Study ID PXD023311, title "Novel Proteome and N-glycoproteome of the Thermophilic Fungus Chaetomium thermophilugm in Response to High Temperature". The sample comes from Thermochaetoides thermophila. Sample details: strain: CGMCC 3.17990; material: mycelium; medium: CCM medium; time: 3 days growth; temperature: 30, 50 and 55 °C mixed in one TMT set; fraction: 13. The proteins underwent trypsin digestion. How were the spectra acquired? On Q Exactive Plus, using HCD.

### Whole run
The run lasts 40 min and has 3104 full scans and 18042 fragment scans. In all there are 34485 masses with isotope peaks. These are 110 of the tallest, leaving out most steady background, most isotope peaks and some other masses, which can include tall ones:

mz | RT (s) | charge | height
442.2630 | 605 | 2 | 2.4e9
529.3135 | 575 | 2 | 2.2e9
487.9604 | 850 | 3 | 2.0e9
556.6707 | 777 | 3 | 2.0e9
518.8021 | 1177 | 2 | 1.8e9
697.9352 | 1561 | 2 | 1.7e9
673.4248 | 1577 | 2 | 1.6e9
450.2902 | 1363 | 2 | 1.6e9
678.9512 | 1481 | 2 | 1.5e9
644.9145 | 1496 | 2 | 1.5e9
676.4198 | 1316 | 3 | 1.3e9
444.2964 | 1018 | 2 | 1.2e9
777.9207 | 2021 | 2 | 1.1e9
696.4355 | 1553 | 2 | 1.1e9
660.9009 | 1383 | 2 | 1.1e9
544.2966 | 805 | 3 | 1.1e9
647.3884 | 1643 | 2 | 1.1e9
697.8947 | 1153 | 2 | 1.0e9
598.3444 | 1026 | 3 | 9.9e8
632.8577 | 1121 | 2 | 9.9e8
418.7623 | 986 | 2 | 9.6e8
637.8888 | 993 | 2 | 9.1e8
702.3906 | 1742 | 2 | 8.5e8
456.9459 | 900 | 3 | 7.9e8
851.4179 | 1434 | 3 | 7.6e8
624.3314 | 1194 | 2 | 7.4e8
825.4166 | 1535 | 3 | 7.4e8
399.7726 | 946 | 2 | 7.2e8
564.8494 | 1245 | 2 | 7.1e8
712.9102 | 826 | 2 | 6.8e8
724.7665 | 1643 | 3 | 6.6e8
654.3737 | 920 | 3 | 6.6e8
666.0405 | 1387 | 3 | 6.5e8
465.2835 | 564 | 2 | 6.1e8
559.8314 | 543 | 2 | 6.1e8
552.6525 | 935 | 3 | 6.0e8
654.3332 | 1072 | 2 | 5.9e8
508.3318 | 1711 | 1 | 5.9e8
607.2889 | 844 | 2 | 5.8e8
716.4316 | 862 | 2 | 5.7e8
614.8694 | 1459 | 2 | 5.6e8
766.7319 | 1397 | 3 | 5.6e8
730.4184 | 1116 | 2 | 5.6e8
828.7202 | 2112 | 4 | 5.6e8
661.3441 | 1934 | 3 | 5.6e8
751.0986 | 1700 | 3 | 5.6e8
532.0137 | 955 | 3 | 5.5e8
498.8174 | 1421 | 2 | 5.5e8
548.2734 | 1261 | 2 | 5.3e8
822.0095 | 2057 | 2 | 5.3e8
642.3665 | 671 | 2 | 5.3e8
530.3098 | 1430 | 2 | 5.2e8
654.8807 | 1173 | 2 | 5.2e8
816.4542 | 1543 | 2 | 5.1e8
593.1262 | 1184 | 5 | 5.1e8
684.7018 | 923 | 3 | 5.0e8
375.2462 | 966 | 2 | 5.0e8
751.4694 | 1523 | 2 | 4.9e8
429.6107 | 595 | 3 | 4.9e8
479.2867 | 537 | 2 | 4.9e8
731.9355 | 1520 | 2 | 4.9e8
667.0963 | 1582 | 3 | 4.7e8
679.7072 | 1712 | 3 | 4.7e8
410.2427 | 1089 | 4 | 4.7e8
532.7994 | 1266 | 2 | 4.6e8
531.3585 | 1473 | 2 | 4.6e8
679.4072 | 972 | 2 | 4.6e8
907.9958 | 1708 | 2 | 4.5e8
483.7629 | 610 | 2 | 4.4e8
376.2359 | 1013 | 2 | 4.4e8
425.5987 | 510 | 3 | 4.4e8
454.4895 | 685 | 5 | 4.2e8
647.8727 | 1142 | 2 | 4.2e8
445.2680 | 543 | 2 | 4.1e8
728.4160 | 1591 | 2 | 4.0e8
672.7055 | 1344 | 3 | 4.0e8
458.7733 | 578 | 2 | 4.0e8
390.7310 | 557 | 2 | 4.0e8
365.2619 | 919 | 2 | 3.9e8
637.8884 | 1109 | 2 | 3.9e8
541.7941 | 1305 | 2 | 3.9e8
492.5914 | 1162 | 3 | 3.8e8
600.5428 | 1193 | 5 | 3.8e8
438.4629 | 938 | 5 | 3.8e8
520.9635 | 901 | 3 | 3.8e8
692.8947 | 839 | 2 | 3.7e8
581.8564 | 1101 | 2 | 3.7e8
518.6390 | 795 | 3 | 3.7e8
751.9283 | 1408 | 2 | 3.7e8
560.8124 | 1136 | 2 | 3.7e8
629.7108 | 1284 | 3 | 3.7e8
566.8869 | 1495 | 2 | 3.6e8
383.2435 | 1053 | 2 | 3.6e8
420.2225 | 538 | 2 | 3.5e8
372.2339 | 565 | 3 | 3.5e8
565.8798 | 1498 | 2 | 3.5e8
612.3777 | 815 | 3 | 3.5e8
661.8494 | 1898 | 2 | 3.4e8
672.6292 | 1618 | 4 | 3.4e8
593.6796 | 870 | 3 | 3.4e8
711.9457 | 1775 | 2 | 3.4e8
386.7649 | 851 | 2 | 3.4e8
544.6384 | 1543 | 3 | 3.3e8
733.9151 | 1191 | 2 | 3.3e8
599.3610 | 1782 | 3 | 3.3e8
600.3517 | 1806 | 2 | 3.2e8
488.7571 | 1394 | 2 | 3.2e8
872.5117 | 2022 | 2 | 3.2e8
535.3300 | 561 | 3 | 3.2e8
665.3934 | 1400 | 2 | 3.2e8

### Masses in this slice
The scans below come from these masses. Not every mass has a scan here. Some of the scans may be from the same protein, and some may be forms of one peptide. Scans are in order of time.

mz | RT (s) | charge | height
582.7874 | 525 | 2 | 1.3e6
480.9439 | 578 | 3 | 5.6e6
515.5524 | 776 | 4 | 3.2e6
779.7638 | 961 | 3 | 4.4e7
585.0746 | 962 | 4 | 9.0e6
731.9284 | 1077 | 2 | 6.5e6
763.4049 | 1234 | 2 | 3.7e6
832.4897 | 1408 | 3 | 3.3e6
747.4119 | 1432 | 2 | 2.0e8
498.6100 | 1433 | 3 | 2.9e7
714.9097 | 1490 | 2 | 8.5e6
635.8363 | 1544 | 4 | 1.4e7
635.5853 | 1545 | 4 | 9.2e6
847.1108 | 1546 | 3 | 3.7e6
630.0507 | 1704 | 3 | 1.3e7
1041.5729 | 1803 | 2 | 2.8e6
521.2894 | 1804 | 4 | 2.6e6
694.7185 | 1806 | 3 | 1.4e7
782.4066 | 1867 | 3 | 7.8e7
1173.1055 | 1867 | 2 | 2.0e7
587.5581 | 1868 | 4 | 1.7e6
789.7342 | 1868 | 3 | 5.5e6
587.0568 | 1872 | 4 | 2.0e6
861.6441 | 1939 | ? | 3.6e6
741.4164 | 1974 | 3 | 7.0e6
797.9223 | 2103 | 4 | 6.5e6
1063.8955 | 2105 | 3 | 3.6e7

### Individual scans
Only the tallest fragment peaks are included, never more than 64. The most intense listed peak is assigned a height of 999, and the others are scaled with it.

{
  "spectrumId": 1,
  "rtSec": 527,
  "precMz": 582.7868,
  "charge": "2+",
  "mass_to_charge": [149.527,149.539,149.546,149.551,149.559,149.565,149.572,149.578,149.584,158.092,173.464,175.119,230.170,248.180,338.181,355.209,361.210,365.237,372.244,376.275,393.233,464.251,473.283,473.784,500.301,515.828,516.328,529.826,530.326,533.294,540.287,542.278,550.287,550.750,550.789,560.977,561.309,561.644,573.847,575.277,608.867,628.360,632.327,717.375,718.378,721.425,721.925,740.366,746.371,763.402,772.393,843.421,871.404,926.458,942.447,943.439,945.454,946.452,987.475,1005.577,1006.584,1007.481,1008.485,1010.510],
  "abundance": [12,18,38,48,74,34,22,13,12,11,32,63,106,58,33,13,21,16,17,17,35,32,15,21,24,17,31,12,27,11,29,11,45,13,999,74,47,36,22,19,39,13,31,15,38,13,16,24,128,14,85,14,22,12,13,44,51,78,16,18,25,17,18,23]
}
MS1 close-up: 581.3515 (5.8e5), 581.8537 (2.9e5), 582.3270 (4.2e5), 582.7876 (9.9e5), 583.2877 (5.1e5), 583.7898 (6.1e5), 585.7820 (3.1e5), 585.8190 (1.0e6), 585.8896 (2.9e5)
Identified fragments: y1 = 175.12 | b1 = 361.21 | b4 = 632.33 | b5 = 746.37 | b6 = 843.42 | y1-NH3 = 158.09 | y3-CH4SO = 355.21 | y5-CH4SO = 540.29 | y7-CH4SO = 740.37 | b7-CH4SO = 926.46 | a3 = 533.29 | a5 = 718.38 | prec-CH4SO++ = 550.79 | cleaved tag = 230.17
Call: (tmt)-MAEANPM(ox)R
Chance of being right: 90%
Source protein: Reductase-like protein (CTHT_0068090, G0SGZ3, Chaetomium thermophilum)

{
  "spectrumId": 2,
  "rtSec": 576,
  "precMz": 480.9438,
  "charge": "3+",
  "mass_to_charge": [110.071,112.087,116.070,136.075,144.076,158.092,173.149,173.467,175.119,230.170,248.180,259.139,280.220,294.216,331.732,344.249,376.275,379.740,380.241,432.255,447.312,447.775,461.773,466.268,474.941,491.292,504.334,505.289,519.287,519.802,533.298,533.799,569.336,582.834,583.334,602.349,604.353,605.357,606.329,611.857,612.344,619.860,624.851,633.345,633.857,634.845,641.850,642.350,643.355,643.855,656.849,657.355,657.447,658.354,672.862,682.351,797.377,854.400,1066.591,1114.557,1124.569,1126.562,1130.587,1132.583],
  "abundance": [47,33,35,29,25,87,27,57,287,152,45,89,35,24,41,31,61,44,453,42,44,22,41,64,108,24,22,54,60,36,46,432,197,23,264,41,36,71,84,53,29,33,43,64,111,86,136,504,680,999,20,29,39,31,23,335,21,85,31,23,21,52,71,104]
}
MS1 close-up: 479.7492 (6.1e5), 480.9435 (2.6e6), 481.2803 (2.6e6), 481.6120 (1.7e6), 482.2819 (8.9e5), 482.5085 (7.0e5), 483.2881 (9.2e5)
Identified fragments: y1 = 175.12 | y4 = 432.26 | y5 = 519.29 | y6 = 682.35 | y7 = 797.38 | y8 = 854.40 | b1++ = 294.22 | b3++ = 380.24 | b4++ = 461.77 | b5++ = 505.29 | b6 = 1066.59 | b6++ = 533.80 | b7++ = 583.33 | b8++ = 633.86 | y1-NH3 = 158.09 | y2-NH3 = 259.14 | b8-H2O++ = 624.85 | prec-H2O+++ = 474.94 | R-NH3 immonium = 112.09 | Y immonium = 136.08 | cleaved tag = 230.17
Call: (tmt)-K(tmt)GDYSGVTR
Chance of being right: 99%
Source protein: tRNA pseudouridine(55) synthase (CTHT_0062270, G0SE35, Chaetomium thermophilum)

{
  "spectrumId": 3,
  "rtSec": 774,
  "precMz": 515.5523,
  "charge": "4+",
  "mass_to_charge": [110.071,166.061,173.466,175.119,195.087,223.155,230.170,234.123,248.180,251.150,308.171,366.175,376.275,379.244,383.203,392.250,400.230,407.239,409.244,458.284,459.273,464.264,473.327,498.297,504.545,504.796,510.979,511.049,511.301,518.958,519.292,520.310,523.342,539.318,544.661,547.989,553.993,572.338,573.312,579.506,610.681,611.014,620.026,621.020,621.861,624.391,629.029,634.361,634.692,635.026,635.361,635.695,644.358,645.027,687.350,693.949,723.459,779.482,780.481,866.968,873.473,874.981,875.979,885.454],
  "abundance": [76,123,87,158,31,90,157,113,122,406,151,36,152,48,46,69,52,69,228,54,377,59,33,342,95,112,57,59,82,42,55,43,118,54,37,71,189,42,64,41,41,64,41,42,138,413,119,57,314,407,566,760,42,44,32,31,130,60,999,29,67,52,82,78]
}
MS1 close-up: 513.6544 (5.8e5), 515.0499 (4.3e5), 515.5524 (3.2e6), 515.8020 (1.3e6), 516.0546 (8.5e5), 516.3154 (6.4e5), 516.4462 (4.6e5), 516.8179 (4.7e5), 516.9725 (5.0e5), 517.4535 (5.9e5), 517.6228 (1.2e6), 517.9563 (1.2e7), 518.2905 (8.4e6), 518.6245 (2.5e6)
Identified fragments: y1 = 175.12 | y3 = 400.23 | y5 = 687.35 | y7 = 885.45 | y8++ = 621.86 | y10+++ = 572.34 | b3++ = 409.24 | b4+++ = 392.25 | b6+++ = 458.28 | b7+++ = 520.31 | b8+++ = 553.99 | b10+++ = 629.03 | y3-NH3 = 383.20 | prec-H2O++++ = 511.05 | cleaved tag = 230.17 | prec-H2O++++ 13C = 511.30
Call: (tmt)-DK(tmt)DK(tmt)PTWTPQR
Chance of being right: 99%
Source protein: Oxidoreductase-like protein (CTHT_0032850, G0S5G2, Chaetomium thermophilum)

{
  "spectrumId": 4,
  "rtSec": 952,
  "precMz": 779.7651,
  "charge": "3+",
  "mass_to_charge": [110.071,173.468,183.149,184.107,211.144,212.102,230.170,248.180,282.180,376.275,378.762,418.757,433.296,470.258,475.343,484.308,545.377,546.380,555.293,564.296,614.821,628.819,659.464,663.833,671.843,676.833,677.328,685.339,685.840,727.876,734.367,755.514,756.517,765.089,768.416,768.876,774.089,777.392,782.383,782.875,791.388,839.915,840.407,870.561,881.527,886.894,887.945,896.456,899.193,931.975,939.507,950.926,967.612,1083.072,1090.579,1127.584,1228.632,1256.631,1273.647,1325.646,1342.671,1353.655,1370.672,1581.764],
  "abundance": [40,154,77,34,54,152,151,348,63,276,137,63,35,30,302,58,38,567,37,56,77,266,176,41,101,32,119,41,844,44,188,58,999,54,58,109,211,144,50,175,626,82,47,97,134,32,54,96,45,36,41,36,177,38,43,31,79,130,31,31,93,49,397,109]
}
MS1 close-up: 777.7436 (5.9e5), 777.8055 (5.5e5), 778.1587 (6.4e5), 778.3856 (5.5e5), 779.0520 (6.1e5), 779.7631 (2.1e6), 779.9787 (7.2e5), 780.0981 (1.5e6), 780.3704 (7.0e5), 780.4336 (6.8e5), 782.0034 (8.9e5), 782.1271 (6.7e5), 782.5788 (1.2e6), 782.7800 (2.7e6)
Identified fragments: y1 = 376.28 | y2 = 475.34 | y3 = 546.38 | y4 = 659.46 | y5 = 756.52 | y5++ = 378.76 | y6 = 870.56 | y7 = 967.61 | y7++ = 484.31 | b6 = 939.51 | b6++ = 470.26 | b8 = 1127.58 | b8++ = 564.30 | b9 = 1256.63 | b9++ = 628.82 | b10 = 1370.67 | b10++ = 685.84 | b11++ = 734.37 | b12 = 1581.76 | b12++ = 791.39 | b13++ = 839.92 | b14++ = 896.46 | b15++ = 931.98 | b8-H2O++ = 555.29 | b10-NH3 = 1353.66 | b10-H2O++ = 676.83 | b10-NH3++ = 677.33 | b12-H2O++ = 782.38 | b12-NH3++ = 782.88 | b14-NH3++ = 887.95 | a9 = 1228.63 | a10 = 1342.67 | prec-NH3+++ = 774.09 | PL-CO internal = 183.15 | NP-CO internal = 184.11 | PL internal = 211.14 | NP internal = 212.10 | PLA internal = 282.18 | cleaved tag = 230.17
Call: (tmt)-ERPTPETSENPNPLAVK(tmt)
Chance of being right: 98%
Source protein: Putative dihydroorotate protein (CTHT_0037330, G0S7X5, Chaetomium thermophilum)

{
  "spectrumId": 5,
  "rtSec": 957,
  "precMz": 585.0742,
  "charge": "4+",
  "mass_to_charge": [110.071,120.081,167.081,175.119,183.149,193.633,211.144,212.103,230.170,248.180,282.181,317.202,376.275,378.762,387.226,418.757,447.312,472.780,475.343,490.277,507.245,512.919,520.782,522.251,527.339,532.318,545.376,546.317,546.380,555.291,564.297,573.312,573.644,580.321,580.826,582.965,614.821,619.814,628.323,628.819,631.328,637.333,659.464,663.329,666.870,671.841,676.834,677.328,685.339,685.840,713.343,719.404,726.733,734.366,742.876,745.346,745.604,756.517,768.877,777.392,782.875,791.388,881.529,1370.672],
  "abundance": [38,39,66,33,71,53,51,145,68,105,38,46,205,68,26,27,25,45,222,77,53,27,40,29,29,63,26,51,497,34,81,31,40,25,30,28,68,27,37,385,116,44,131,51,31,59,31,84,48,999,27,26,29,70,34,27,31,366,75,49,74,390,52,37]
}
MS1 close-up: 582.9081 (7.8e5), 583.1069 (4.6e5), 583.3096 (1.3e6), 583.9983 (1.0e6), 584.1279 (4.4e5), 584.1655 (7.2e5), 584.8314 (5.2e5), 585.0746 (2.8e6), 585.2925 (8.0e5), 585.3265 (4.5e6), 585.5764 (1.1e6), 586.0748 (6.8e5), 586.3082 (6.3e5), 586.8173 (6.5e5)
Same neutral mass as scan 4, in a different charge state and at about the same time. The peaks in common include scan 4's b11++, b12++, y1, y2, y3, y4, y5 and y5++.
Identified fragments: y1 = 376.28 | y2 = 475.34 | y3 = 546.38 | y4 = 659.46 | y5 = 756.52 | y5++ = 378.76 | b7++ = 520.78 | b8++ = 564.30 | b9++ = 628.82 | b10 = 1370.67 | b10++ = 685.84 | b11++ = 734.37 | b12++ = 791.39 | b8-H2O++ = 555.29 | b9-H2O++ = 619.81 | b10-H2O++ = 676.83 | b10-NH3++ = 677.33 | b12-NH3++ = 782.88 | PL-CO internal = 183.15 | PL internal = 211.14 | NP internal = 212.10 | PLA internal = 282.18 | cleaved tag = 230.17
Call: (tmt)-ERPTPETSENPNPLAVK(tmt)
Chance of being right: 99%
Source protein: Putative dihydroorotate protein (CTHT_0037330, G0S7X5, Chaetomium thermophilum)

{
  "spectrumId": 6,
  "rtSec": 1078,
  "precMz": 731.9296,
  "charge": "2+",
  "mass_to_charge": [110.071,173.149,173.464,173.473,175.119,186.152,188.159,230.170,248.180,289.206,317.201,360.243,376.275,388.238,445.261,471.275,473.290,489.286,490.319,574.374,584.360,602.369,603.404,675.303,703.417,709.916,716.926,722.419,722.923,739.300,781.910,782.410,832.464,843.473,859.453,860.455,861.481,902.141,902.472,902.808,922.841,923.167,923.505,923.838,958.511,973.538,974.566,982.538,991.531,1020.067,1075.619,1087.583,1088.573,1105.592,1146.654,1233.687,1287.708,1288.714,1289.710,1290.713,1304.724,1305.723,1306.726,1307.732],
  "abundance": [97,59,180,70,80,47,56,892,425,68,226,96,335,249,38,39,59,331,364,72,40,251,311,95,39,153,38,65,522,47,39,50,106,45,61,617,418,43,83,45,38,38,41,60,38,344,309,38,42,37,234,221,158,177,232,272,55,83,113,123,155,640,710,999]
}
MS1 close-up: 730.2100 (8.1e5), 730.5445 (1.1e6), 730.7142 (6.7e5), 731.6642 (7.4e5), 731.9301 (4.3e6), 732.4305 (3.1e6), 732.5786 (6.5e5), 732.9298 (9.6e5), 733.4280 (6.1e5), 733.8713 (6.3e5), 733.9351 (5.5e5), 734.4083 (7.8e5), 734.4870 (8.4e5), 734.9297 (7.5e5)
Identified fragments: y1 = 376.28 | y2 = 490.32 | y3 = 603.40 | y5 = 861.48 | y6 = 974.57 | y7 = 1075.62 | y8 = 1146.65 | b1 = 317.20 | b2 = 388.24 | b3 = 489.29 | b4 = 602.37 | b6 = 860.46 | b7 = 973.54 | b8 = 1087.58 | y2-NH3 = 473.29 | y5-H2O = 843.47 | b3-H2O = 471.28 | b4-H2O = 584.36 | a1 = 289.21 | a2 = 360.24 | a4 = 574.37 | a6 = 832.46 | prec-H2O++ = 722.92 | cleaved tag = 230.17
Call: (tmt)-SATLEEINK(tmt)
Chance of being right: 99%
Source protein: J domain-containing protein (CTHT_0059260, G0SD80, Chaetomium thermophilum)

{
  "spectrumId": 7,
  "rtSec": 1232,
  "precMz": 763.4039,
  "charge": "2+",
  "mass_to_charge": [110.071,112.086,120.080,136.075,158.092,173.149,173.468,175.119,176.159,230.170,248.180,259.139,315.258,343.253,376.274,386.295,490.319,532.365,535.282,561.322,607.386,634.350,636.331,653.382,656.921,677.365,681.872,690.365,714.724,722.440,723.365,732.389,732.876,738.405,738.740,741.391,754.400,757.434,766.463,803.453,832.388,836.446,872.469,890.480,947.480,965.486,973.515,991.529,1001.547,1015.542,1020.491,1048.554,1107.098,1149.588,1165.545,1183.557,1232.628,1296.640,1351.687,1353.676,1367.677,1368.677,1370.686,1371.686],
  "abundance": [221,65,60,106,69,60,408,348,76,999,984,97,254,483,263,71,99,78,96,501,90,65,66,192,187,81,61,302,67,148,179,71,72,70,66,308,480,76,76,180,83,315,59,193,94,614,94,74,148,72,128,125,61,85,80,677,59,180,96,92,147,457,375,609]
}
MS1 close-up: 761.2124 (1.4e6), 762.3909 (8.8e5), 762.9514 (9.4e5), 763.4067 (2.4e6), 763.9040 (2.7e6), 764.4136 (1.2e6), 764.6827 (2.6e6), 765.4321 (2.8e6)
Identified fragments: y1 = 175.12 | y5 = 535.28 | y6 = 636.33 | y7 = 723.37 | y8 = 836.45 | y9 = 965.49 | y10 = 1183.56 | b1 = 343.25 | b2 = 561.32 | b3 = 690.37 | b4 = 803.45 | b5 = 890.48 | b6 = 991.53 | b7 = 1048.55 | b8 = 1149.59 | b10 = 1351.69 | y1-NH3 = 158.09 | y2-NH3 = 259.14 | y9-H2O = 947.48 | y10-H2O = 1165.55 | b5-H2O = 872.47 | b6-H2O = 973.52 | b9-H2O = 1232.63 | a1 = 315.26 | prec-H2O++ = 754.40 | R-NH3 immonium = 112.09 | cleaved tag = 230.17
Call: (tmt)-LW(diox)ELSTGTTTR
Chance of being right: 90%
Source protein: Putative guanine nucleotide-binding protein (CTHT_0047160, G0S9U0, Chaetomium thermophilum)

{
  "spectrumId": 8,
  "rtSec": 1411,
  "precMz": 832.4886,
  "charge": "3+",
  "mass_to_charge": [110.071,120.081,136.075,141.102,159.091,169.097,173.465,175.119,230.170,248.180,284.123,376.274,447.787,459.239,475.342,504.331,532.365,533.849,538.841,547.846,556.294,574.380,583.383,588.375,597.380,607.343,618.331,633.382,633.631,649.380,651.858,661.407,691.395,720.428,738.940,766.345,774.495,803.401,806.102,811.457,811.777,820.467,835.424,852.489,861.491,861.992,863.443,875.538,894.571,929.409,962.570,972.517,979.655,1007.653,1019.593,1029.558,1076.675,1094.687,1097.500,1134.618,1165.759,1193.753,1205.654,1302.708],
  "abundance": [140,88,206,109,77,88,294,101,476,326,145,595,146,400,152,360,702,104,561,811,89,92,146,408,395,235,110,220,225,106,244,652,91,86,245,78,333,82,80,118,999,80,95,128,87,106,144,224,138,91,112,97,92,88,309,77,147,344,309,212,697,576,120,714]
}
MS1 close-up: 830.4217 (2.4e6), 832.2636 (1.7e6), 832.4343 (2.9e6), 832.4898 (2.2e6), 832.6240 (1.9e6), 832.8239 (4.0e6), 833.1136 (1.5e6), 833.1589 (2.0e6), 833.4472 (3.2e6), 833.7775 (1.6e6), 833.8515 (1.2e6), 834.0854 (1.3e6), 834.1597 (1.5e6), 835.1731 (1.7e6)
Identified fragments: y1 = 376.27 | y2 = 475.34 | y3 = 532.37 | y4 = 661.41 | y5 = 774.50 | y6 = 875.54 | y7 = 962.57 | y8 = 1019.59 | y9 = 1134.62 | y10 = 1205.65 | y11 = 1302.71 | y11++ = 651.86 | b7 = 894.57 | b7++ = 447.79 | b8 = 1007.65 | b8++ = 504.33 | b9 = 1094.69 | b9++ = 547.85 | b10 = 1193.75 | b10++ = 597.38 | b13++ = 738.94 | b16++ = 861.49 | b9-H2O = 1076.68 | b9-H2O++ = 538.84 | b10-H2O++ = 588.38 | b16-H2O++ = 852.49 | a8 = 979.66 | a10 = 1165.76 | PA-CO internal = 141.10 | PA internal = 169.10 | PAD internal = 284.12 | cleaved tag = 230.17 | b16++ 13C = 861.99
Call: (tmt)-LRPGAVAISVPADGSTLEGVK(tmt)
Chance of being right: 99%
Source protein: Reductase-like protein (CTHT_0068090, G0SGZ3, Chaetomium thermophilum)

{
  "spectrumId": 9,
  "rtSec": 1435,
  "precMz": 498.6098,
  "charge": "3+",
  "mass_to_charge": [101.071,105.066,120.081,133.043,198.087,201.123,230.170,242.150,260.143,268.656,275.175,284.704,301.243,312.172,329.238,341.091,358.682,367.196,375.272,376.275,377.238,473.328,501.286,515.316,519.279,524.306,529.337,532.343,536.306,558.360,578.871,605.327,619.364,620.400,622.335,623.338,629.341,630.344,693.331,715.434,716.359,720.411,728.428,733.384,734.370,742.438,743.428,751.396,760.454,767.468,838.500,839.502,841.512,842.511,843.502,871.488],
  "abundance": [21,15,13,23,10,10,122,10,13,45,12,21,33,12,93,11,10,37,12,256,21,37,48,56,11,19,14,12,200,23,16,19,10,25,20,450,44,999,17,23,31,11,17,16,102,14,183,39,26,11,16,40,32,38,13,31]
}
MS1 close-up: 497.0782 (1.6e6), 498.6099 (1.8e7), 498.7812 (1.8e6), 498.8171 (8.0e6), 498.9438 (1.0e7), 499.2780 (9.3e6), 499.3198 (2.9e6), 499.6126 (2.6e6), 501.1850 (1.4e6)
Identified fragments: y1 = 376.28 | y2 = 536.31 | y2++ = 268.66 | y3 = 623.34 | y3++ = 312.17 | y4 = 751.40 | b1 = 329.24 | b2 = 515.32 | b3 = 630.34 | b4 = 743.43 | b5 = 871.49 | y2-NH3 = 519.28 | y2-NH3++ = 260.14 | y3-H2O = 605.33 | y4-H2O = 733.38 | y4-NH3 = 734.37 | y4-H2O++ = 367.20 | a1 = 301.24 | a4 = 715.43 | LQ internal = 242.15 | Q immonium = 101.07 | C(cam) immonium = 133.04 | cleaved tag = 230.17
Call: (tmt)-VWDLQSC(cam)K(tmt)
Chance of being right: 99%
Source protein: Putative guanine nucleotide-binding protein (CTHT_0047160, G0S9U0, Chaetomium thermophilum)

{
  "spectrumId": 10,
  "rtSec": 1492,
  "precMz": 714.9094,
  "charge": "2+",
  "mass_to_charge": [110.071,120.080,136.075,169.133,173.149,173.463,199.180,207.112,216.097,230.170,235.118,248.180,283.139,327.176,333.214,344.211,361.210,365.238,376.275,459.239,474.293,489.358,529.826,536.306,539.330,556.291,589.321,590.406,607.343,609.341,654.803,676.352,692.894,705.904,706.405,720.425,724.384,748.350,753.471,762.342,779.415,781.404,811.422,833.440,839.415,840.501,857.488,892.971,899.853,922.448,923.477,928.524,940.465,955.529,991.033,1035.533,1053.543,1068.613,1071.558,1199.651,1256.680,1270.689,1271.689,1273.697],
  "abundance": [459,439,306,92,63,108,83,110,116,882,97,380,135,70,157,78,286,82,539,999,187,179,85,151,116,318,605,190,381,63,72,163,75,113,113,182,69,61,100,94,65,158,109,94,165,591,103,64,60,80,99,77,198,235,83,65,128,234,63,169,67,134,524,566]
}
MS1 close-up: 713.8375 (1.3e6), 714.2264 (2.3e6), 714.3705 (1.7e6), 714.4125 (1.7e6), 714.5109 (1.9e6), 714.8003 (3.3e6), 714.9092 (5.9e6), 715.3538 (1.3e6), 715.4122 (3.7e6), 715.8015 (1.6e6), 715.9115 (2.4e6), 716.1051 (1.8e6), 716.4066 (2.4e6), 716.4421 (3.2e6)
Identified fragments: y1 = 376.28 | y2 = 489.36 | y3 = 590.41 | y4 = 753.47 | y5 = 840.50 | y6 = 955.53 | y7 = 1068.61 | b1 = 361.21 | b2 = 474.29 | b3 = 589.32 | b4 = 676.35 | b5 = 839.42 | b6 = 940.47 | b7 = 1053.54 | b6-H2O = 922.45 | b7-H2O = 1035.53 | a1 = 333.21 | a5 = 811.42 | prec-H2O++ = 705.90 | Y immonium = 136.08 | cleaved tag = 230.17 | prec-H2O++ 13C = 706.41
Call: (tmt)-MLDSYTLK(tmt)
Chance of being right: 99%
Source protein: Putative dihydroorotate protein (CTHT_0037330, G0S7X5, Chaetomium thermophilum)

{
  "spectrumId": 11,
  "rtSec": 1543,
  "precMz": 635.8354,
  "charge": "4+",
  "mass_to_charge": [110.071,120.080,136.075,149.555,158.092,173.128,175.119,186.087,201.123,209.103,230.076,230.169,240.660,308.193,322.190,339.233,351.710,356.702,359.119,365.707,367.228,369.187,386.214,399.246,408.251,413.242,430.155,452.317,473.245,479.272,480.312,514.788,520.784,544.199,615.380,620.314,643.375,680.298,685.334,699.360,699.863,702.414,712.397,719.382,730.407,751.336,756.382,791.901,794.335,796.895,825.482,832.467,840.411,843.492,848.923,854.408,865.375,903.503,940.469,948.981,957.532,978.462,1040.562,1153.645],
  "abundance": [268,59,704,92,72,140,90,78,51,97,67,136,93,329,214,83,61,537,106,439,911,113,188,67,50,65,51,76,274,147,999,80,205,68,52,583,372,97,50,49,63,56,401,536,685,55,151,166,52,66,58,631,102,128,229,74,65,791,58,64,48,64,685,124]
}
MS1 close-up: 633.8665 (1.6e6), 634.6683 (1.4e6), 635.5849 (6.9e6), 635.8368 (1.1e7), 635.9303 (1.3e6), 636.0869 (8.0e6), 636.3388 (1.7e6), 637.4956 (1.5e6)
Identified fragments: y1 = 175.12 | y3 = 386.21 | y4 = 473.25 | y5 = 620.31 | y6 = 719.38 | y7 = 832.47 | y8 = 903.50 | y9 = 1040.56 | y9++ = 520.78 | y10 = 1153.65 | y12++ = 699.36 | y13++ = 756.38 | y14++ = 791.90 | y15++ = 848.92 | y17++ = 948.98 | b1 = 367.23 | b2 = 480.31 | b2++ = 240.66 | b3 = 643.38 | b3++ = 322.19 | b4 = 730.41 | b4++ = 365.71 | b5 = 843.49 | b6 = 957.53 | b6++ = 479.27 | b7++ = 514.79 | y1-NH3 = 158.09 | y3-NH3 = 369.19 | y15-NH3++ = 840.41 | y17-NH3++ = 940.47 | b4-H2O = 712.40 | b4-H2O++ = 356.70 | b5-H2O = 825.48 | b5-H2O++ = 413.24 | b10-NH3++ = 685.33 | a1 = 339.23 | a2 = 452.32 | a3 = 615.38 | a4 = 702.41 | SL-CO internal = 173.13 | NA internal = 186.09 | SL internal = 201.12 | HA internal = 209.10 | ND internal = 230.08 | NDE internal = 359.12 | ANDE internal = 430.16 | H immonium = 110.07 | F immonium = 120.08 | Y immonium = 136.08 | cleaved tag = 230.17 | y12++ 13C = 699.86
Call: (tmt)-HLYSLNANDEIHALVFSPNR with an M+1 precursor
Chance of being right: 99%
Source protein: Putative guanine nucleotide-binding protein (CTHT_0047160, G0S9U0, Chaetomium thermophilum)

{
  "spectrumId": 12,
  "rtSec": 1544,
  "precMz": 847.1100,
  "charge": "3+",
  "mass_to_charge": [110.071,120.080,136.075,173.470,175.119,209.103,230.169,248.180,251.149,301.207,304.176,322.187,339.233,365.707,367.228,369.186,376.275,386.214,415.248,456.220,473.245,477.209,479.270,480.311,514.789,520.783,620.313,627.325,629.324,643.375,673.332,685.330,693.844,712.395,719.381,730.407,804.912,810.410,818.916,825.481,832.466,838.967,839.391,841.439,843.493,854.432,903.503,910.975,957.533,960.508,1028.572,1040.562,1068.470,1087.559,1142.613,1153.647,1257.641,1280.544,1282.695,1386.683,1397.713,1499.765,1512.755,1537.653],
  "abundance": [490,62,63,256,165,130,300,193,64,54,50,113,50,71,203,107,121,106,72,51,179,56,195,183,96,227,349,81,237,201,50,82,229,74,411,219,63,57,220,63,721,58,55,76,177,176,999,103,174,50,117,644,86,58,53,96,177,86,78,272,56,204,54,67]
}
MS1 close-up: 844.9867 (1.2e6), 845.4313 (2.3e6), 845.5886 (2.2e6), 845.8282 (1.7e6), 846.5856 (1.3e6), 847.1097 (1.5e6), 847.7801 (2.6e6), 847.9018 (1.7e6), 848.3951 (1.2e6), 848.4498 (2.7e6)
Identified fragments: y1 = 175.12 | y3 = 386.21 | y4 = 473.25 | y5 = 620.31 | y6 = 719.38 | y7 = 832.47 | y8 = 903.50 | y9 = 1040.56 | y9++ = 520.78 | y10 = 1153.65 | y11 = 1282.70 | y12 = 1397.71 | b1 = 367.23 | b2 = 480.31 | b3 = 643.38 | b3++ = 322.19 | b4 = 730.41 | b4++ = 365.71 | b5 = 843.49 | b6 = 957.53 | b6++ = 479.27 | b7 = 1028.57 | b7++ = 514.79 | b8 = 1142.61 | b9 = 1257.64 | b9++ = 629.32 | b10 = 1386.68 | b10++ = 693.84 | b11 = 1499.77 | b12++ = 818.92 | b13++ = 854.43 | b14++ = 910.98 | b15++ = 960.51 | y3-NH3 = 369.19 | y4-NH3 = 456.22 | b4-H2O = 712.40 | b5-H2O = 825.48 | b10-NH3++ = 685.33 | b12-NH3++ = 810.41 | a1 = 339.23 | prec-NH3+++ = 841.44 | HA internal = 209.10 | IH internal = 251.15 | H immonium = 110.07 | F immonium = 120.08 | Y immonium = 136.08 | cleaved tag = 230.17
Call: (tmt)-HLYSLNANDEIHALVFSPNR
Chance of being right: 99%
Source protein: Putative guanine nucleotide-binding protein (CTHT_0047160, G0S9U0, Chaetomium thermophilum)

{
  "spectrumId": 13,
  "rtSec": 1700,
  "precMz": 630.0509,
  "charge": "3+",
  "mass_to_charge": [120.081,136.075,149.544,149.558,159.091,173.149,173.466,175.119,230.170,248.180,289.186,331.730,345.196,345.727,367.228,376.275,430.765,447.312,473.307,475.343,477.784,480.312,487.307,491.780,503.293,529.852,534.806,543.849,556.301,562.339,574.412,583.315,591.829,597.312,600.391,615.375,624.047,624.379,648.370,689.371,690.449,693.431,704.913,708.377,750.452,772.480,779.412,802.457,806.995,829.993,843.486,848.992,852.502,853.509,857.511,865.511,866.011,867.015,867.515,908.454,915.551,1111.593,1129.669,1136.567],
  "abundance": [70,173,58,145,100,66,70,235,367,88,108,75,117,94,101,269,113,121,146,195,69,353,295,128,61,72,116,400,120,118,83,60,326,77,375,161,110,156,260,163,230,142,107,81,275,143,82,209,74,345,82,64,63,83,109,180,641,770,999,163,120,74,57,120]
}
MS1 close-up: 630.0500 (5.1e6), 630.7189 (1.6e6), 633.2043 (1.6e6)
Identified fragments: y1 = 175.12 | y4 = 503.29 | y5 = 689.37 | y6 = 802.46 | y9 = 1129.67 | b3++ = 430.77 | b4++ = 487.31 | b5++ = 543.85 | b6++ = 600.39 | b7++ = 693.43 | b8++ = 750.45 | b9++ = 807.00 | b10++ = 857.51 | prec-H2O+++ = 624.05 | prec-NH3+++ = 624.38 | W immonium = 159.09 | cleaved tag = 230.17
Call: (tmt)-D(cam)K(tmt)TLIIWNLTR
Chance of being right: 55%
Source protein: Putative guanine nucleotide-binding protein (CTHT_0047160, G0S9U0, Chaetomium thermophilum), if the peptide is right

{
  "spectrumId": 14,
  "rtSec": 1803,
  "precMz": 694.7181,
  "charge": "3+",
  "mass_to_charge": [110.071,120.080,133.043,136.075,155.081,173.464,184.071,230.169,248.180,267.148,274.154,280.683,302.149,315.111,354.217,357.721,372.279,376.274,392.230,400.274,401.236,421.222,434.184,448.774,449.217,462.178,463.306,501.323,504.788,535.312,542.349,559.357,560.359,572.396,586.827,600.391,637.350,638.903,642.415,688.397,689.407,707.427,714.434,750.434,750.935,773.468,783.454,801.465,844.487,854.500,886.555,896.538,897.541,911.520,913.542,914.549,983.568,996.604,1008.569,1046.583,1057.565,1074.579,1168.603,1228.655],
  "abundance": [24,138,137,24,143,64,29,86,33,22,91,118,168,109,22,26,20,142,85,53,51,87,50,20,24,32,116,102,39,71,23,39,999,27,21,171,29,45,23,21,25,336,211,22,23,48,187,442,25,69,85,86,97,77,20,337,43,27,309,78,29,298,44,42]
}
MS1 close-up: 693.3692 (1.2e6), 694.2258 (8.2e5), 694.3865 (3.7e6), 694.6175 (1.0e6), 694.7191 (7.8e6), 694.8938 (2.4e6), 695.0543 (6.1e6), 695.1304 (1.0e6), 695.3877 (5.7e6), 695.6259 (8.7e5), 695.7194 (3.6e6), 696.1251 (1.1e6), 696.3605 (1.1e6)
Identified fragments: y1 = 376.27 | y2 = 463.31 | y3 = 560.36 | y3++ = 280.68 | y4 = 707.43 | y4++ = 354.22 | y5 = 854.50 | y6 = 911.52 | y7 = 1008.57 | y7++ = 504.79 | y8 = 1168.60 | b2 = 400.27 | b3 = 501.32 | b4 = 600.39 | b5 = 714.43 | b6 = 801.47 | b7 = 914.55 | b8 = 1074.58 | b10 = 1228.66 | y3-H2O = 542.35 | b6-H2O = 783.45 | b7-H2O = 896.54 | a2 = 372.28 | a4 = 572.40 | a6 = 773.47 | a7 = 886.56 | a8 = 1046.58 | PG internal = 155.08 | PGF internal = 302.15 | C(cam)PG internal = 315.11 | PGFF internal = 449.22 | C(cam)PGF internal = 462.18 | F immonium = 120.08 | C(cam) immonium = 133.04 | cleaved tag = 230.17 | b7-H2O 13C = 897.54
Call: (tmt)-GITVNSIC(cam)PGFFPSK(tmt)
Chance of being right: 99%
Source protein: Reductase-like protein (CTHT_0068090, G0SGZ3, Chaetomium thermophilum)

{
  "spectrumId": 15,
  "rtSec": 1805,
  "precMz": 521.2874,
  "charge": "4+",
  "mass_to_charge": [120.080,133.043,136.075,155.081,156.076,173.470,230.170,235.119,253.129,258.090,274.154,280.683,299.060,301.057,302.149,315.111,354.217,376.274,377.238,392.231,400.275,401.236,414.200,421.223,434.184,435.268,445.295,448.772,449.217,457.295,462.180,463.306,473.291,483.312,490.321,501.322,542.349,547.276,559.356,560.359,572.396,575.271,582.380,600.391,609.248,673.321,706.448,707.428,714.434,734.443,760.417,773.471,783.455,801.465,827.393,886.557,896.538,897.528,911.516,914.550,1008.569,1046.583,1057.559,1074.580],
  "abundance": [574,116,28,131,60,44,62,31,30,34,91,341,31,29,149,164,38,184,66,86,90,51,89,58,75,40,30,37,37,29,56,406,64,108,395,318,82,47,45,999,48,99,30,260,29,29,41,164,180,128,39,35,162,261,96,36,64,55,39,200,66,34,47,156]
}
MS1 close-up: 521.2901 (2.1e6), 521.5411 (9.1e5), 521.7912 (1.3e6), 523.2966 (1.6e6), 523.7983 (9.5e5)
The same neutral mass as scan 14, in a different charge state and at about the same time. The peaks in common include that scan's y1, y2, y3, y3++, y4, y4++, y6 and y7.
Identified fragments: y1 = 376.27 | y2 = 463.31 | y3 = 560.36 | y3++ = 280.68 | y4 = 707.43 | y4++ = 354.22 | y6 = 911.52 | y7 = 1008.57 | b2 = 400.28 | b3 = 501.32 | b4 = 600.39 | b5 = 714.43 | b6 = 801.47 | b7 = 914.55 | b8 = 1074.58 | y2-H2O = 445.30 | y3-H2O = 542.35 | b3-H2O = 483.31 | b4-H2O = 582.38 | b6-H2O = 783.46 | b7-H2O = 896.54 | b7-NH3 = 897.53 | b8-NH3 = 1057.56 | a4 = 572.40 | a6 = 773.47 | a7 = 886.56 | a8 = 1046.58 | PG internal = 155.08 | C(cam)P internal = 258.09 | PGF internal = 302.15 | C(cam)PG internal = 315.11 | PGFF internal = 449.22 | C(cam)PGF internal = 462.18 | F immonium = 120.08 | C(cam) immonium = 133.04 | cleaved tag = 230.17
Call: (tmt)-GITVNSIC(cam)PGFFPSK(tmt)
Chance of being right: 90%
Source protein: Reductase-like protein (CTHT_0068090, G0SGZ3, Chaetomium thermophilum)

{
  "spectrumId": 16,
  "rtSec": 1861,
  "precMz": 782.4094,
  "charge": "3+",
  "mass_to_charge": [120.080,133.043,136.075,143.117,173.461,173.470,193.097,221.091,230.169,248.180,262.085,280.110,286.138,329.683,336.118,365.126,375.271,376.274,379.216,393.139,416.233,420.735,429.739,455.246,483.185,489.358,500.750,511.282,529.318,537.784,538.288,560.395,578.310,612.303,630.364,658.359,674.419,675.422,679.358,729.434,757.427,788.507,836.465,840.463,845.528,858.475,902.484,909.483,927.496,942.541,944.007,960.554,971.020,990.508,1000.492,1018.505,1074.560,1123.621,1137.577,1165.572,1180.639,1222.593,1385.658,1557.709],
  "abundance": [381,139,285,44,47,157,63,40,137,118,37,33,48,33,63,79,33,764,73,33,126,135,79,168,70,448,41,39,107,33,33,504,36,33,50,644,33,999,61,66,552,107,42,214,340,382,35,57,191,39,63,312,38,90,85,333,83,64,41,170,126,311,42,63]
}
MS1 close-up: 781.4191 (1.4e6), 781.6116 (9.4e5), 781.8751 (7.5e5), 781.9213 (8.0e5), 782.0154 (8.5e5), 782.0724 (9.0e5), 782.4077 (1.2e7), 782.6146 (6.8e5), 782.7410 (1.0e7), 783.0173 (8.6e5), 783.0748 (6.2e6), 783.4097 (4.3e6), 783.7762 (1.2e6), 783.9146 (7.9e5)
Identified fragments: y1 = 376.27 | y2 = 489.36 | y3 = 560.40 | y4 = 675.42 | y5 = 788.51 | y6 = 845.53 | y7 = 960.55 | y8 = 1123.62 | y9 = 1180.64 | b2 = 416.23 | b3 = 529.32 | b4 = 658.36 | b5 = 757.43 | b6 = 858.48 | b7 = 1018.51 | b8 = 1165.57 | b9 = 1222.59 | b10 = 1385.66 | b12 = 1557.71 | y7-H2O = 942.54 | b6-H2O = 840.46 | b7-H2O = 1000.49 | a4 = 630.36 | a5 = 729.43 | a7 = 990.51 | a8 = 1137.58 | GY-CO internal = 193.10 | GY internal = 221.09 | TC(cam) internal = 262.09 | DGI internal = 286.14 | GYD internal = 336.12 | C(cam)FG internal = 365.13 | GYDG internal = 393.14 | FGYD internal = 483.19 | F immonium = 120.08 | C(cam) immonium = 133.04 | Y immonium = 136.08 | cleaved tag = 230.17
Call: (tmt)-ADIEVTC(cam)FGYDGIDAIK(tmt)
Chance of being right: 99%
Source protein: Eukaryotic translation initiation factor 2 subunit alpha (CTHT_0032740, G0S597, Chaetomium thermophilum)

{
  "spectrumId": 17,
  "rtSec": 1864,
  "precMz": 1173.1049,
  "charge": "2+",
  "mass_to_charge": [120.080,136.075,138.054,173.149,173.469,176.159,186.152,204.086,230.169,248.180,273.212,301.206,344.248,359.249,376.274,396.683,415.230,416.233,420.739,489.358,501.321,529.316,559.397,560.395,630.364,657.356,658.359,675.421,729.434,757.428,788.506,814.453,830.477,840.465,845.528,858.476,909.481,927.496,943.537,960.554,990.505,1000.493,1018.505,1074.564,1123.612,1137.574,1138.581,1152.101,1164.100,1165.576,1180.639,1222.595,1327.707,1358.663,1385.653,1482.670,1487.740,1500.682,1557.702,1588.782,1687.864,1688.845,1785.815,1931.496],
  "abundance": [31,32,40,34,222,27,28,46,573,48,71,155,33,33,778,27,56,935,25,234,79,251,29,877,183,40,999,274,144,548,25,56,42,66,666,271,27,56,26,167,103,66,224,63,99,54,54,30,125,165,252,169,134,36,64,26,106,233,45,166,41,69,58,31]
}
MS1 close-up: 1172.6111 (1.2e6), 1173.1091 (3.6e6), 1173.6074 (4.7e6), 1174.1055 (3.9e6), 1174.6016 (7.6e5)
Same neutral mass as scan 16, in a different charge state and at about the same time. Recurring here: that scan's y2, y3, y4, y5, y6, y7, y8 and y9.
Identified fragments: y1 = 376.27 | y2 = 489.36 | y3 = 560.40 | y4 = 675.42 | y5 = 788.51 | y6 = 845.53 | y7 = 960.55 | y8 = 1123.61 | y9 = 1180.64 | y10 = 1327.71 | y11 = 1487.74 | y12 = 1588.78 | y13 = 1687.86 | b1 = 301.21 | b2 = 416.23 | b3 = 529.32 | b4 = 658.36 | b5 = 757.43 | b6 = 858.48 | b7 = 1018.51 | b8 = 1165.58 | b9 = 1222.60 | b10 = 1385.65 | b11 = 1500.68 | b12 = 1557.70 | b14 = 1785.82 | y1-NH3 = 359.25 | b6-H2O = 840.47 | b7-H2O = 1000.49 | b11-H2O = 1482.67 | a1 = 273.21 | a3 = 501.32 | a4 = 630.36 | a5 = 729.43 | a6 = 830.48 | a7 = 990.51 | a8 = 1137.57 | prec-H2O++ = 1164.10 | F immonium = 120.08 | Y immonium = 136.08 | cleaved tag = 230.17 | a8 13C = 1138.58
Call: (tmt)-ADIEVTC(cam)FGYDGIDAIK(tmt)
Chance of being right: 99%
Source protein: Eukaryotic translation initiation factor 2 subunit alpha (CTHT_0032740, G0S597, Chaetomium thermophilum)

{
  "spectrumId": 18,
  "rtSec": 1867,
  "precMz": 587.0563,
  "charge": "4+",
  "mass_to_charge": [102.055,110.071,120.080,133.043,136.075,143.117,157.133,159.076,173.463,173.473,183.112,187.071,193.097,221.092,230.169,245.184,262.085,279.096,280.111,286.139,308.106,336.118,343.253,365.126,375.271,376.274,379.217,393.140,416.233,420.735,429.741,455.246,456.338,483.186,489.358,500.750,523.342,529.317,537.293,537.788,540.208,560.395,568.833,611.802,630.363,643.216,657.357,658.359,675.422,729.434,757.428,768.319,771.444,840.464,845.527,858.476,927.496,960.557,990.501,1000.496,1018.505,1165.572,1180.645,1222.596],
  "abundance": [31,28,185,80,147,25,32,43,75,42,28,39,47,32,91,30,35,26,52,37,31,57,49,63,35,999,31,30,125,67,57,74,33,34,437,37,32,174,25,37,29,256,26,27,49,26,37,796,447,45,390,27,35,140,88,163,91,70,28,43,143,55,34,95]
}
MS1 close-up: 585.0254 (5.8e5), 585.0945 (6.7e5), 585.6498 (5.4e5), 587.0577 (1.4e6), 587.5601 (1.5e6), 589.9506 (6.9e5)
Same neutral mass as scan 17, in a different charge state and at about the same time. Recurring here: scan 17's b9, y1, y2, y3, y4, y6, y7 and y9.
Identified fragments: y1 = 376.27 | y2 = 489.36 | y2++ = 245.18 | y3 = 560.40 | y4 = 675.42 | y6 = 845.53 | y7 = 960.56 | y9 = 1180.65 | b2 = 416.23 | b3 = 529.32 | b4 = 658.36 | b5 = 757.43 | b6 = 858.48 | b7 = 1018.51 | b8 = 1165.57 | b9 = 1222.60 | b6-H2O = 840.46 | b7-H2O = 1000.50 | a4 = 630.36 | a5 = 729.43 | DA-CO internal = 159.08 | DA internal = 187.07 | GY-CO internal = 193.10 | GY internal = 221.09 | TC(cam) internal = 262.09 | YD internal = 279.10 | C(cam)F-CO internal = 280.11 | DGI internal = 286.14 | C(cam)F internal = 308.11 | GYD internal = 336.12 | C(cam)FG internal = 365.13 | GYDG internal = 393.14 | FGYD internal = 483.19 | E immonium = 102.06 | F immonium = 120.08 | C(cam) immonium = 133.04 | Y immonium = 136.08 | cleaved tag = 230.17
Call: (tmt)-ADIEVTC(cam)FGYDGIDAIK(tmt)
Chance of being right: 99%
Source protein: Eukaryotic translation initiation factor 2 subunit alpha (CTHT_0032740, G0S597, Chaetomium thermophilum)

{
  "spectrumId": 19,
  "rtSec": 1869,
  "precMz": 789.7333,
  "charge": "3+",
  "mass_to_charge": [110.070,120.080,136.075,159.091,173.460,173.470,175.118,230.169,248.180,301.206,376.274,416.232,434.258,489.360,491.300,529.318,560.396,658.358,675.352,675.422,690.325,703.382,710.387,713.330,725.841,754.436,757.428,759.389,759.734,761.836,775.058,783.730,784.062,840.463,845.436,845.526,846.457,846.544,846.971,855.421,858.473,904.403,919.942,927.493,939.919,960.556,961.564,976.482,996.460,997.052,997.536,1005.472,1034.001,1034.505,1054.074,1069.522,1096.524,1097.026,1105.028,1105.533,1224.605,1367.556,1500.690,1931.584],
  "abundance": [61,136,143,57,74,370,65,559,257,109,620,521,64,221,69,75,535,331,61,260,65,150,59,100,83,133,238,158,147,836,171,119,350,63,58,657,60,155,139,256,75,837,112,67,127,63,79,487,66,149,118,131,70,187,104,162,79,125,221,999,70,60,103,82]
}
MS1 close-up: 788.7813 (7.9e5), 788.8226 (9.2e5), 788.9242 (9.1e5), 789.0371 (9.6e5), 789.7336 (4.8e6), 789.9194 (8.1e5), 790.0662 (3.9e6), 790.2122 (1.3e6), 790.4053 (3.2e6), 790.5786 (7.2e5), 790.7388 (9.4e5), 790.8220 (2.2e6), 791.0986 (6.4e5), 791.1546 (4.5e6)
Against scan 16, this peptide measures about 21.97 Da heavier. Shared peaks include that scan's b4, b5, b6, y1, y2, y3, y4 and y6.
Identified fragments: y1 = 376.27 | y2 = 489.36 | y3 = 560.40 | y4 = 675.42 | y6 = 845.53 | y10++ = 675.35 | y13++ = 855.42 | y14++ = 919.94 | y15++ = 976.48 | y16++ = 1034.00 | b1 = 301.21 | b2 = 416.23 | b3 = 529.32 | b4 = 658.36 | b5 = 757.43 | b6 = 858.47 | b6-H2O = 840.46 | prec-H2O+++ = 783.73 | prec-NH3+++ = 784.06 | F immonium = 120.08 | Y immonium = 136.08 | cleaved tag = 230.17
Call: (tmt)-ADIEVTC(cam)FGYDGIDAIK(tmt) with a sodium ion in place of a proton (+21.982 Da) (unlocalised)
Chance of being right: 90%
Source protein: Eukaryotic translation initiation factor 2 subunit alpha (CTHT_0032740, G0S597, Chaetomium thermophilum)

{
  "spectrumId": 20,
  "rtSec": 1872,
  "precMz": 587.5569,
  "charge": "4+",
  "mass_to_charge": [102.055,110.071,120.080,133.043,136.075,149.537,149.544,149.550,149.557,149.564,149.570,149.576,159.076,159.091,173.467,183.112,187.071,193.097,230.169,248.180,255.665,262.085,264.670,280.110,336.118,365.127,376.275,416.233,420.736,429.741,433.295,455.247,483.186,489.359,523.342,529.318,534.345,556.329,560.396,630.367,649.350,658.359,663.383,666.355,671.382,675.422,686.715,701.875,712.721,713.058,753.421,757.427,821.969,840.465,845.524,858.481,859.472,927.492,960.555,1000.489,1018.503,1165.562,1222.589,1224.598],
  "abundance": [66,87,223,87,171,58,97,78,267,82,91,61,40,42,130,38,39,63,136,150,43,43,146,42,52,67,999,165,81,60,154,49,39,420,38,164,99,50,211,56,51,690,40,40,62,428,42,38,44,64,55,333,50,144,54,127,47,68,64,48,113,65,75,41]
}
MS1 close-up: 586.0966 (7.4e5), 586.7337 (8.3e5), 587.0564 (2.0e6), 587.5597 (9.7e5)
Identified fragments: y1 = 376.28 | y2 = 489.36 | y3 = 560.40 | y4 = 675.42 | y6 = 845.52 | y7 = 960.56 | b2 = 416.23 | b3 = 529.32 | b4 = 658.36 | b5 = 757.43 | b6 = 858.48 | b7 = 1018.50 | b8 = 1165.56 | b9 = 1222.59 | b6-H2O = 840.47 | b7-H2O = 1000.49 | a4 = 630.37 | DA-CO internal = 159.08 | DA internal = 187.07 | TC(cam) internal = 262.09 | GYD internal = 336.12 | C(cam)FG internal = 365.13 | FGYD internal = 483.19 | E immonium = 102.06 | F immonium = 120.08 | C(cam) immonium = 133.04 | Y immonium = 136.08 | cleaved tag = 230.17
Call: (tmt)-ADIEVTC(cam)FGYDGIDAIK(tmt) with an M+2 precursor
Chance of being right: 99%
Source protein: Eukaryotic translation initiation factor 2 subunit alpha (CTHT_0032740, G0S597, Chaetomium thermophilum)

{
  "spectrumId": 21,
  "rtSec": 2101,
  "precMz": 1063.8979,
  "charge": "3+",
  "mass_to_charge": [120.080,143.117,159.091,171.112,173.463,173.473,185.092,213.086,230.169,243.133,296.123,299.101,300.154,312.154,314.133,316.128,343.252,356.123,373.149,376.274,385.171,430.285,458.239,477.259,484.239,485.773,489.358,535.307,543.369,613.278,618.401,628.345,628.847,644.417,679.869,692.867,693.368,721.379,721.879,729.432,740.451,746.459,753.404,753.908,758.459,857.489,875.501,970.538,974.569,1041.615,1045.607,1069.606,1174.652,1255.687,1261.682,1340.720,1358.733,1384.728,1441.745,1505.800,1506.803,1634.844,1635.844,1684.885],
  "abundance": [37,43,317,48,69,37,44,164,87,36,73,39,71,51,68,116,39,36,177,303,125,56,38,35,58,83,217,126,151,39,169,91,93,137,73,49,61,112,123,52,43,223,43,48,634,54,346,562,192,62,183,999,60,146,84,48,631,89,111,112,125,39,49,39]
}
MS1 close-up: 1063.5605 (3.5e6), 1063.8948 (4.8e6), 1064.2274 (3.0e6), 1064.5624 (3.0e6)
Identified fragments: y1 = 376.27 | y2 = 489.36 | y3 = 618.40 | y4 = 746.46 | y5 = 875.50 | y6 = 974.57 | y7 = 1045.61 | y8 = 1174.65 | y9 = 1261.68 | y10 = 1358.73 | y10++ = 679.87 | y11 = 1505.80 | y11++ = 753.40 | y12 = 1634.84 | b1 = 343.25 | b2 = 430.29 | b3 = 543.37 | b4 = 644.42 | b5 = 758.46 | b7 = 970.54 | b8 = 1069.61 | b9 = 1255.69 | b10 = 1384.73 | b11 = 1441.75 | y4-NH3 = 729.43 | y5-H2O = 857.49 | y10-H2O = 1340.72 | b5-H2O = 740.45 | a8 = 1041.62 | GI-CO internal = 143.12 | GI internal = 171.11 | PS internal = 185.09 | PD internal = 213.09 | IE internal = 243.13 | PSE-H2O internal = 296.12 | EGI internal = 300.15 | PDV internal = 312.15 | PSE internal = 314.13 | WE internal = 316.13 | WEG internal = 373.15 | PSEA internal = 385.17 | PSEAV internal = 484.24 | PSEAVE internal = 613.28 | F immonium = 120.08 | W immonium = 159.09 | cleaved tag = 230.17 | y11++ 13C = 753.91 | y11 13C = 1506.80 | y12 13C = 1635.84
Call: (tmt)-LSITNPDVWEGIEFPSEAVEQELK(tmt) with an M+1 precursor
Chance of being right: 99%
Source protein: Eukaryotic translation initiation factor 2 subunit alpha (CTHT_0032740, G0S597, Chaetomium thermophilum)

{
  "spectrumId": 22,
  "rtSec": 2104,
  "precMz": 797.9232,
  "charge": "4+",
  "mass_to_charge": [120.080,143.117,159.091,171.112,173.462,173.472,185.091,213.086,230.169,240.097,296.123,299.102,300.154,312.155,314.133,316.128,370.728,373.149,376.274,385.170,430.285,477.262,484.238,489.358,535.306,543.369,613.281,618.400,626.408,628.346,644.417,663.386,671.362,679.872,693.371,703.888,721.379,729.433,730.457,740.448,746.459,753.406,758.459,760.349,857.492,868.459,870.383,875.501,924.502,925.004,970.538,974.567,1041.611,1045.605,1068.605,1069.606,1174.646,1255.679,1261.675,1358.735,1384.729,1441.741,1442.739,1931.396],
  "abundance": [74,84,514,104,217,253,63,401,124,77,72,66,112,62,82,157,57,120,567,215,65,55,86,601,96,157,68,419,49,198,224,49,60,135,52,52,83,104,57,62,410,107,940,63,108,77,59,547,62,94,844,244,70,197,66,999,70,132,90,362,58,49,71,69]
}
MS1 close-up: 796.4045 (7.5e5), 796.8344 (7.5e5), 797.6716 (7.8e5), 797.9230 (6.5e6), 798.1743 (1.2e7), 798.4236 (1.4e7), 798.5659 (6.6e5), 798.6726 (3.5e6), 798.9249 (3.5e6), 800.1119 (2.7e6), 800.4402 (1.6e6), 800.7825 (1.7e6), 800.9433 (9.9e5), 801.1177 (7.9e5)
Identified fragments: y1 = 376.27 | y2 = 489.36 | y3 = 618.40 | y4 = 746.46 | y5 = 875.50 | y6 = 974.57 | y7 = 1045.61 | y8 = 1174.65 | y9 = 1261.68 | y10 = 1358.74 | y10++ = 679.87 | y11++ = 753.41 | b2 = 430.29 | b3 = 543.37 | b4 = 644.42 | b5 = 758.46 | b7 = 970.54 | b8 = 1069.61 | b9 = 1255.68 | b10 = 1384.73 | b11 = 1441.74 | y4-NH3 = 729.43 | y5-H2O = 857.49 | y10-NH3++ = 671.36 | b4-H2O = 626.41 | b5-H2O = 740.45 | a8 = 1041.61 | GI-CO internal = 143.12 | GI internal = 171.11 | PS internal = 185.09 | PD internal = 213.09 | PSE-H2O internal = 296.12 | EGI internal = 300.15 | PDV internal = 312.16 | PSE internal = 314.13 | WE internal = 316.13 | WEG internal = 373.15 | PSEA internal = 385.17 | PSEAV internal = 484.24 | PSEAVE internal = 613.28 | F immonium = 120.08 | W immonium = 159.09 | cleaved tag = 230.17 | b11 13C = 1442.74
Call: (tmt)-LSITNPDVWEGIEFPSEAVEQELK(tmt)
Chance of being right: 99%
Source protein: Eukaryotic translation initiation factor 2 subunit alpha (CTHT_0032740, G0S597, Chaetomium thermophilum)

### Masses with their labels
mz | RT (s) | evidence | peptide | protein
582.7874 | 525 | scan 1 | (tmt)-MAEANPM(ox)R | Reductase-like protein (G0SGZ3)
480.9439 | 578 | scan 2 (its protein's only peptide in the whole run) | (tmt)-K(tmt)GDYSGVTR | tRNA pseudouridine(55) synthase (G0SE35) (rests on one peptide)
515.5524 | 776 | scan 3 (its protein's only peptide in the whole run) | (tmt)-DK(tmt)DK(tmt)PTWTPQR | Oxidoreductase-like protein (G0S5G2) (rests on one peptide)
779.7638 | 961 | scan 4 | (tmt)-ERPTPETSENPNPLAVK(tmt) | Putative dihydroorotate protein (G0S7X5)
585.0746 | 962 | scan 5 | (tmt)-ERPTPETSENPNPLAVK(tmt) | Putative dihydroorotate protein (G0S7X5)
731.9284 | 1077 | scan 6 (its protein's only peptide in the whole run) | (tmt)-SATLEEINK(tmt) | J domain-containing protein (G0SD80) (rests on one peptide)
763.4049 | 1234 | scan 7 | (tmt)-LW(diox)ELSTGTTTR | Putative guanine nucleotide-binding protein (G0S9U0)
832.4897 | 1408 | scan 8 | (tmt)-LRPGAVAISVPADGSTLEGVK(tmt) | Reductase-like protein (G0SGZ3)
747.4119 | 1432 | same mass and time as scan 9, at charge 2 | (tmt)-VWDLQSC(cam)K(tmt) | Putative guanine nucleotide-binding protein (G0S9U0)
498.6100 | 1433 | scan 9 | (tmt)-VWDLQSC(cam)K(tmt) | Putative guanine nucleotide-binding protein (G0S9U0)
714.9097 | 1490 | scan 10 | (tmt)-MLDSYTLK(tmt) | Putative dihydroorotate protein (G0S7X5)
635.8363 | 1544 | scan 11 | (tmt)-HLYSLNANDEIHALVFSPNR with an M+1 precursor | Putative guanine nucleotide-binding protein (G0S9U0)
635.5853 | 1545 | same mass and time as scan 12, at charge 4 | (tmt)-HLYSLNANDEIHALVFSPNR | Putative guanine nucleotide-binding protein (G0S9U0)
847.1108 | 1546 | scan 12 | (tmt)-HLYSLNANDEIHALVFSPNR | Putative guanine nucleotide-binding protein (G0S9U0)
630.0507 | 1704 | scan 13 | (tmt)-D(cam)K(tmt)TLIIWNLTR (uncertain) | Putative guanine nucleotide-binding protein (G0S9U0), if the peptide is right
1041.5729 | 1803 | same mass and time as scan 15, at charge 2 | (tmt)-GITVNSIC(cam)PGFFPSK(tmt) | Reductase-like protein (G0SGZ3)
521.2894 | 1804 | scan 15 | (tmt)-GITVNSIC(cam)PGFFPSK(tmt) | Reductase-like protein (G0SGZ3)
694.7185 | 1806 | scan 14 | (tmt)-GITVNSIC(cam)PGFFPSK(tmt) | Reductase-like protein (G0SGZ3)
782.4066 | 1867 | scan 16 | (tmt)-ADIEVTC(cam)FGYDGIDAIK(tmt) | Eukaryotic translation initiation factor 2 subunit alpha (G0S597)
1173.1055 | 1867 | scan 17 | (tmt)-ADIEVTC(cam)FGYDGIDAIK(tmt) | Eukaryotic translation initiation factor 2 subunit alpha (G0S597)
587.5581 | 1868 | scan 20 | (tmt)-ADIEVTC(cam)FGYDGIDAIK(tmt) with an M+2 precursor | Eukaryotic translation initiation factor 2 subunit alpha (G0S597)
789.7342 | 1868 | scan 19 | (tmt)-ADIEVTC(cam)FGYDGIDAIK(tmt) and a sodium ion in place of a proton (+21.982 Da), position not fixed by the fragments | Eukaryotic translation initiation factor 2 subunit alpha (G0S597)
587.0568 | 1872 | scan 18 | (tmt)-ADIEVTC(cam)FGYDGIDAIK(tmt) | Eukaryotic translation initiation factor 2 subunit alpha (G0S597)
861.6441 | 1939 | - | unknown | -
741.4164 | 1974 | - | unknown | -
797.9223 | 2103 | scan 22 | (tmt)-LSITNPDVWEGIEFPSEAVEQELK(tmt) | Eukaryotic translation initiation factor 2 subunit alpha (G0S597)
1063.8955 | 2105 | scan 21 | (tmt)-LSITNPDVWEGIEFPSEAVEQELK(tmt) with an M+1 precursor | Eukaryotic translation initiation factor 2 subunit alpha (G0S597)

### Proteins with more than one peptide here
- Scans 1, 8, 14 and 15: 3 peptides of Reductase-like protein (CTHT_0068090, G0SGZ3, Chaetomium thermophilum). These scans cover residues 68-88, 202-216 and 231-238 of its 282 residues.
- Scans 4, 5 and 10: 2 peptides of Putative dihydroorotate protein (CTHT_0037330, G0S7X5, Chaetomium thermophilum). These scans cover residues 122-138 and 415-422 of its 499 residues.
- Scans 7, 9, 11 and 12: 3 peptides of Putative guanine nucleotide-binding protein (CTHT_0047160, G0S9U0, Chaetomium thermophilum). These scans cover residues 89-99, 176-183 and 226-245 of its 316 residues. Scan 13 may belong here too.
- Scans 16, 17, 18, 19, 20, 21 and 22: 2 peptides of Eukaryotic translation initiation factor 2 subunit alpha (CTHT_0032740, G0S597, Chaetomium thermophilum). These scans cover residues 147-170 and 186-202 of its 310 residues.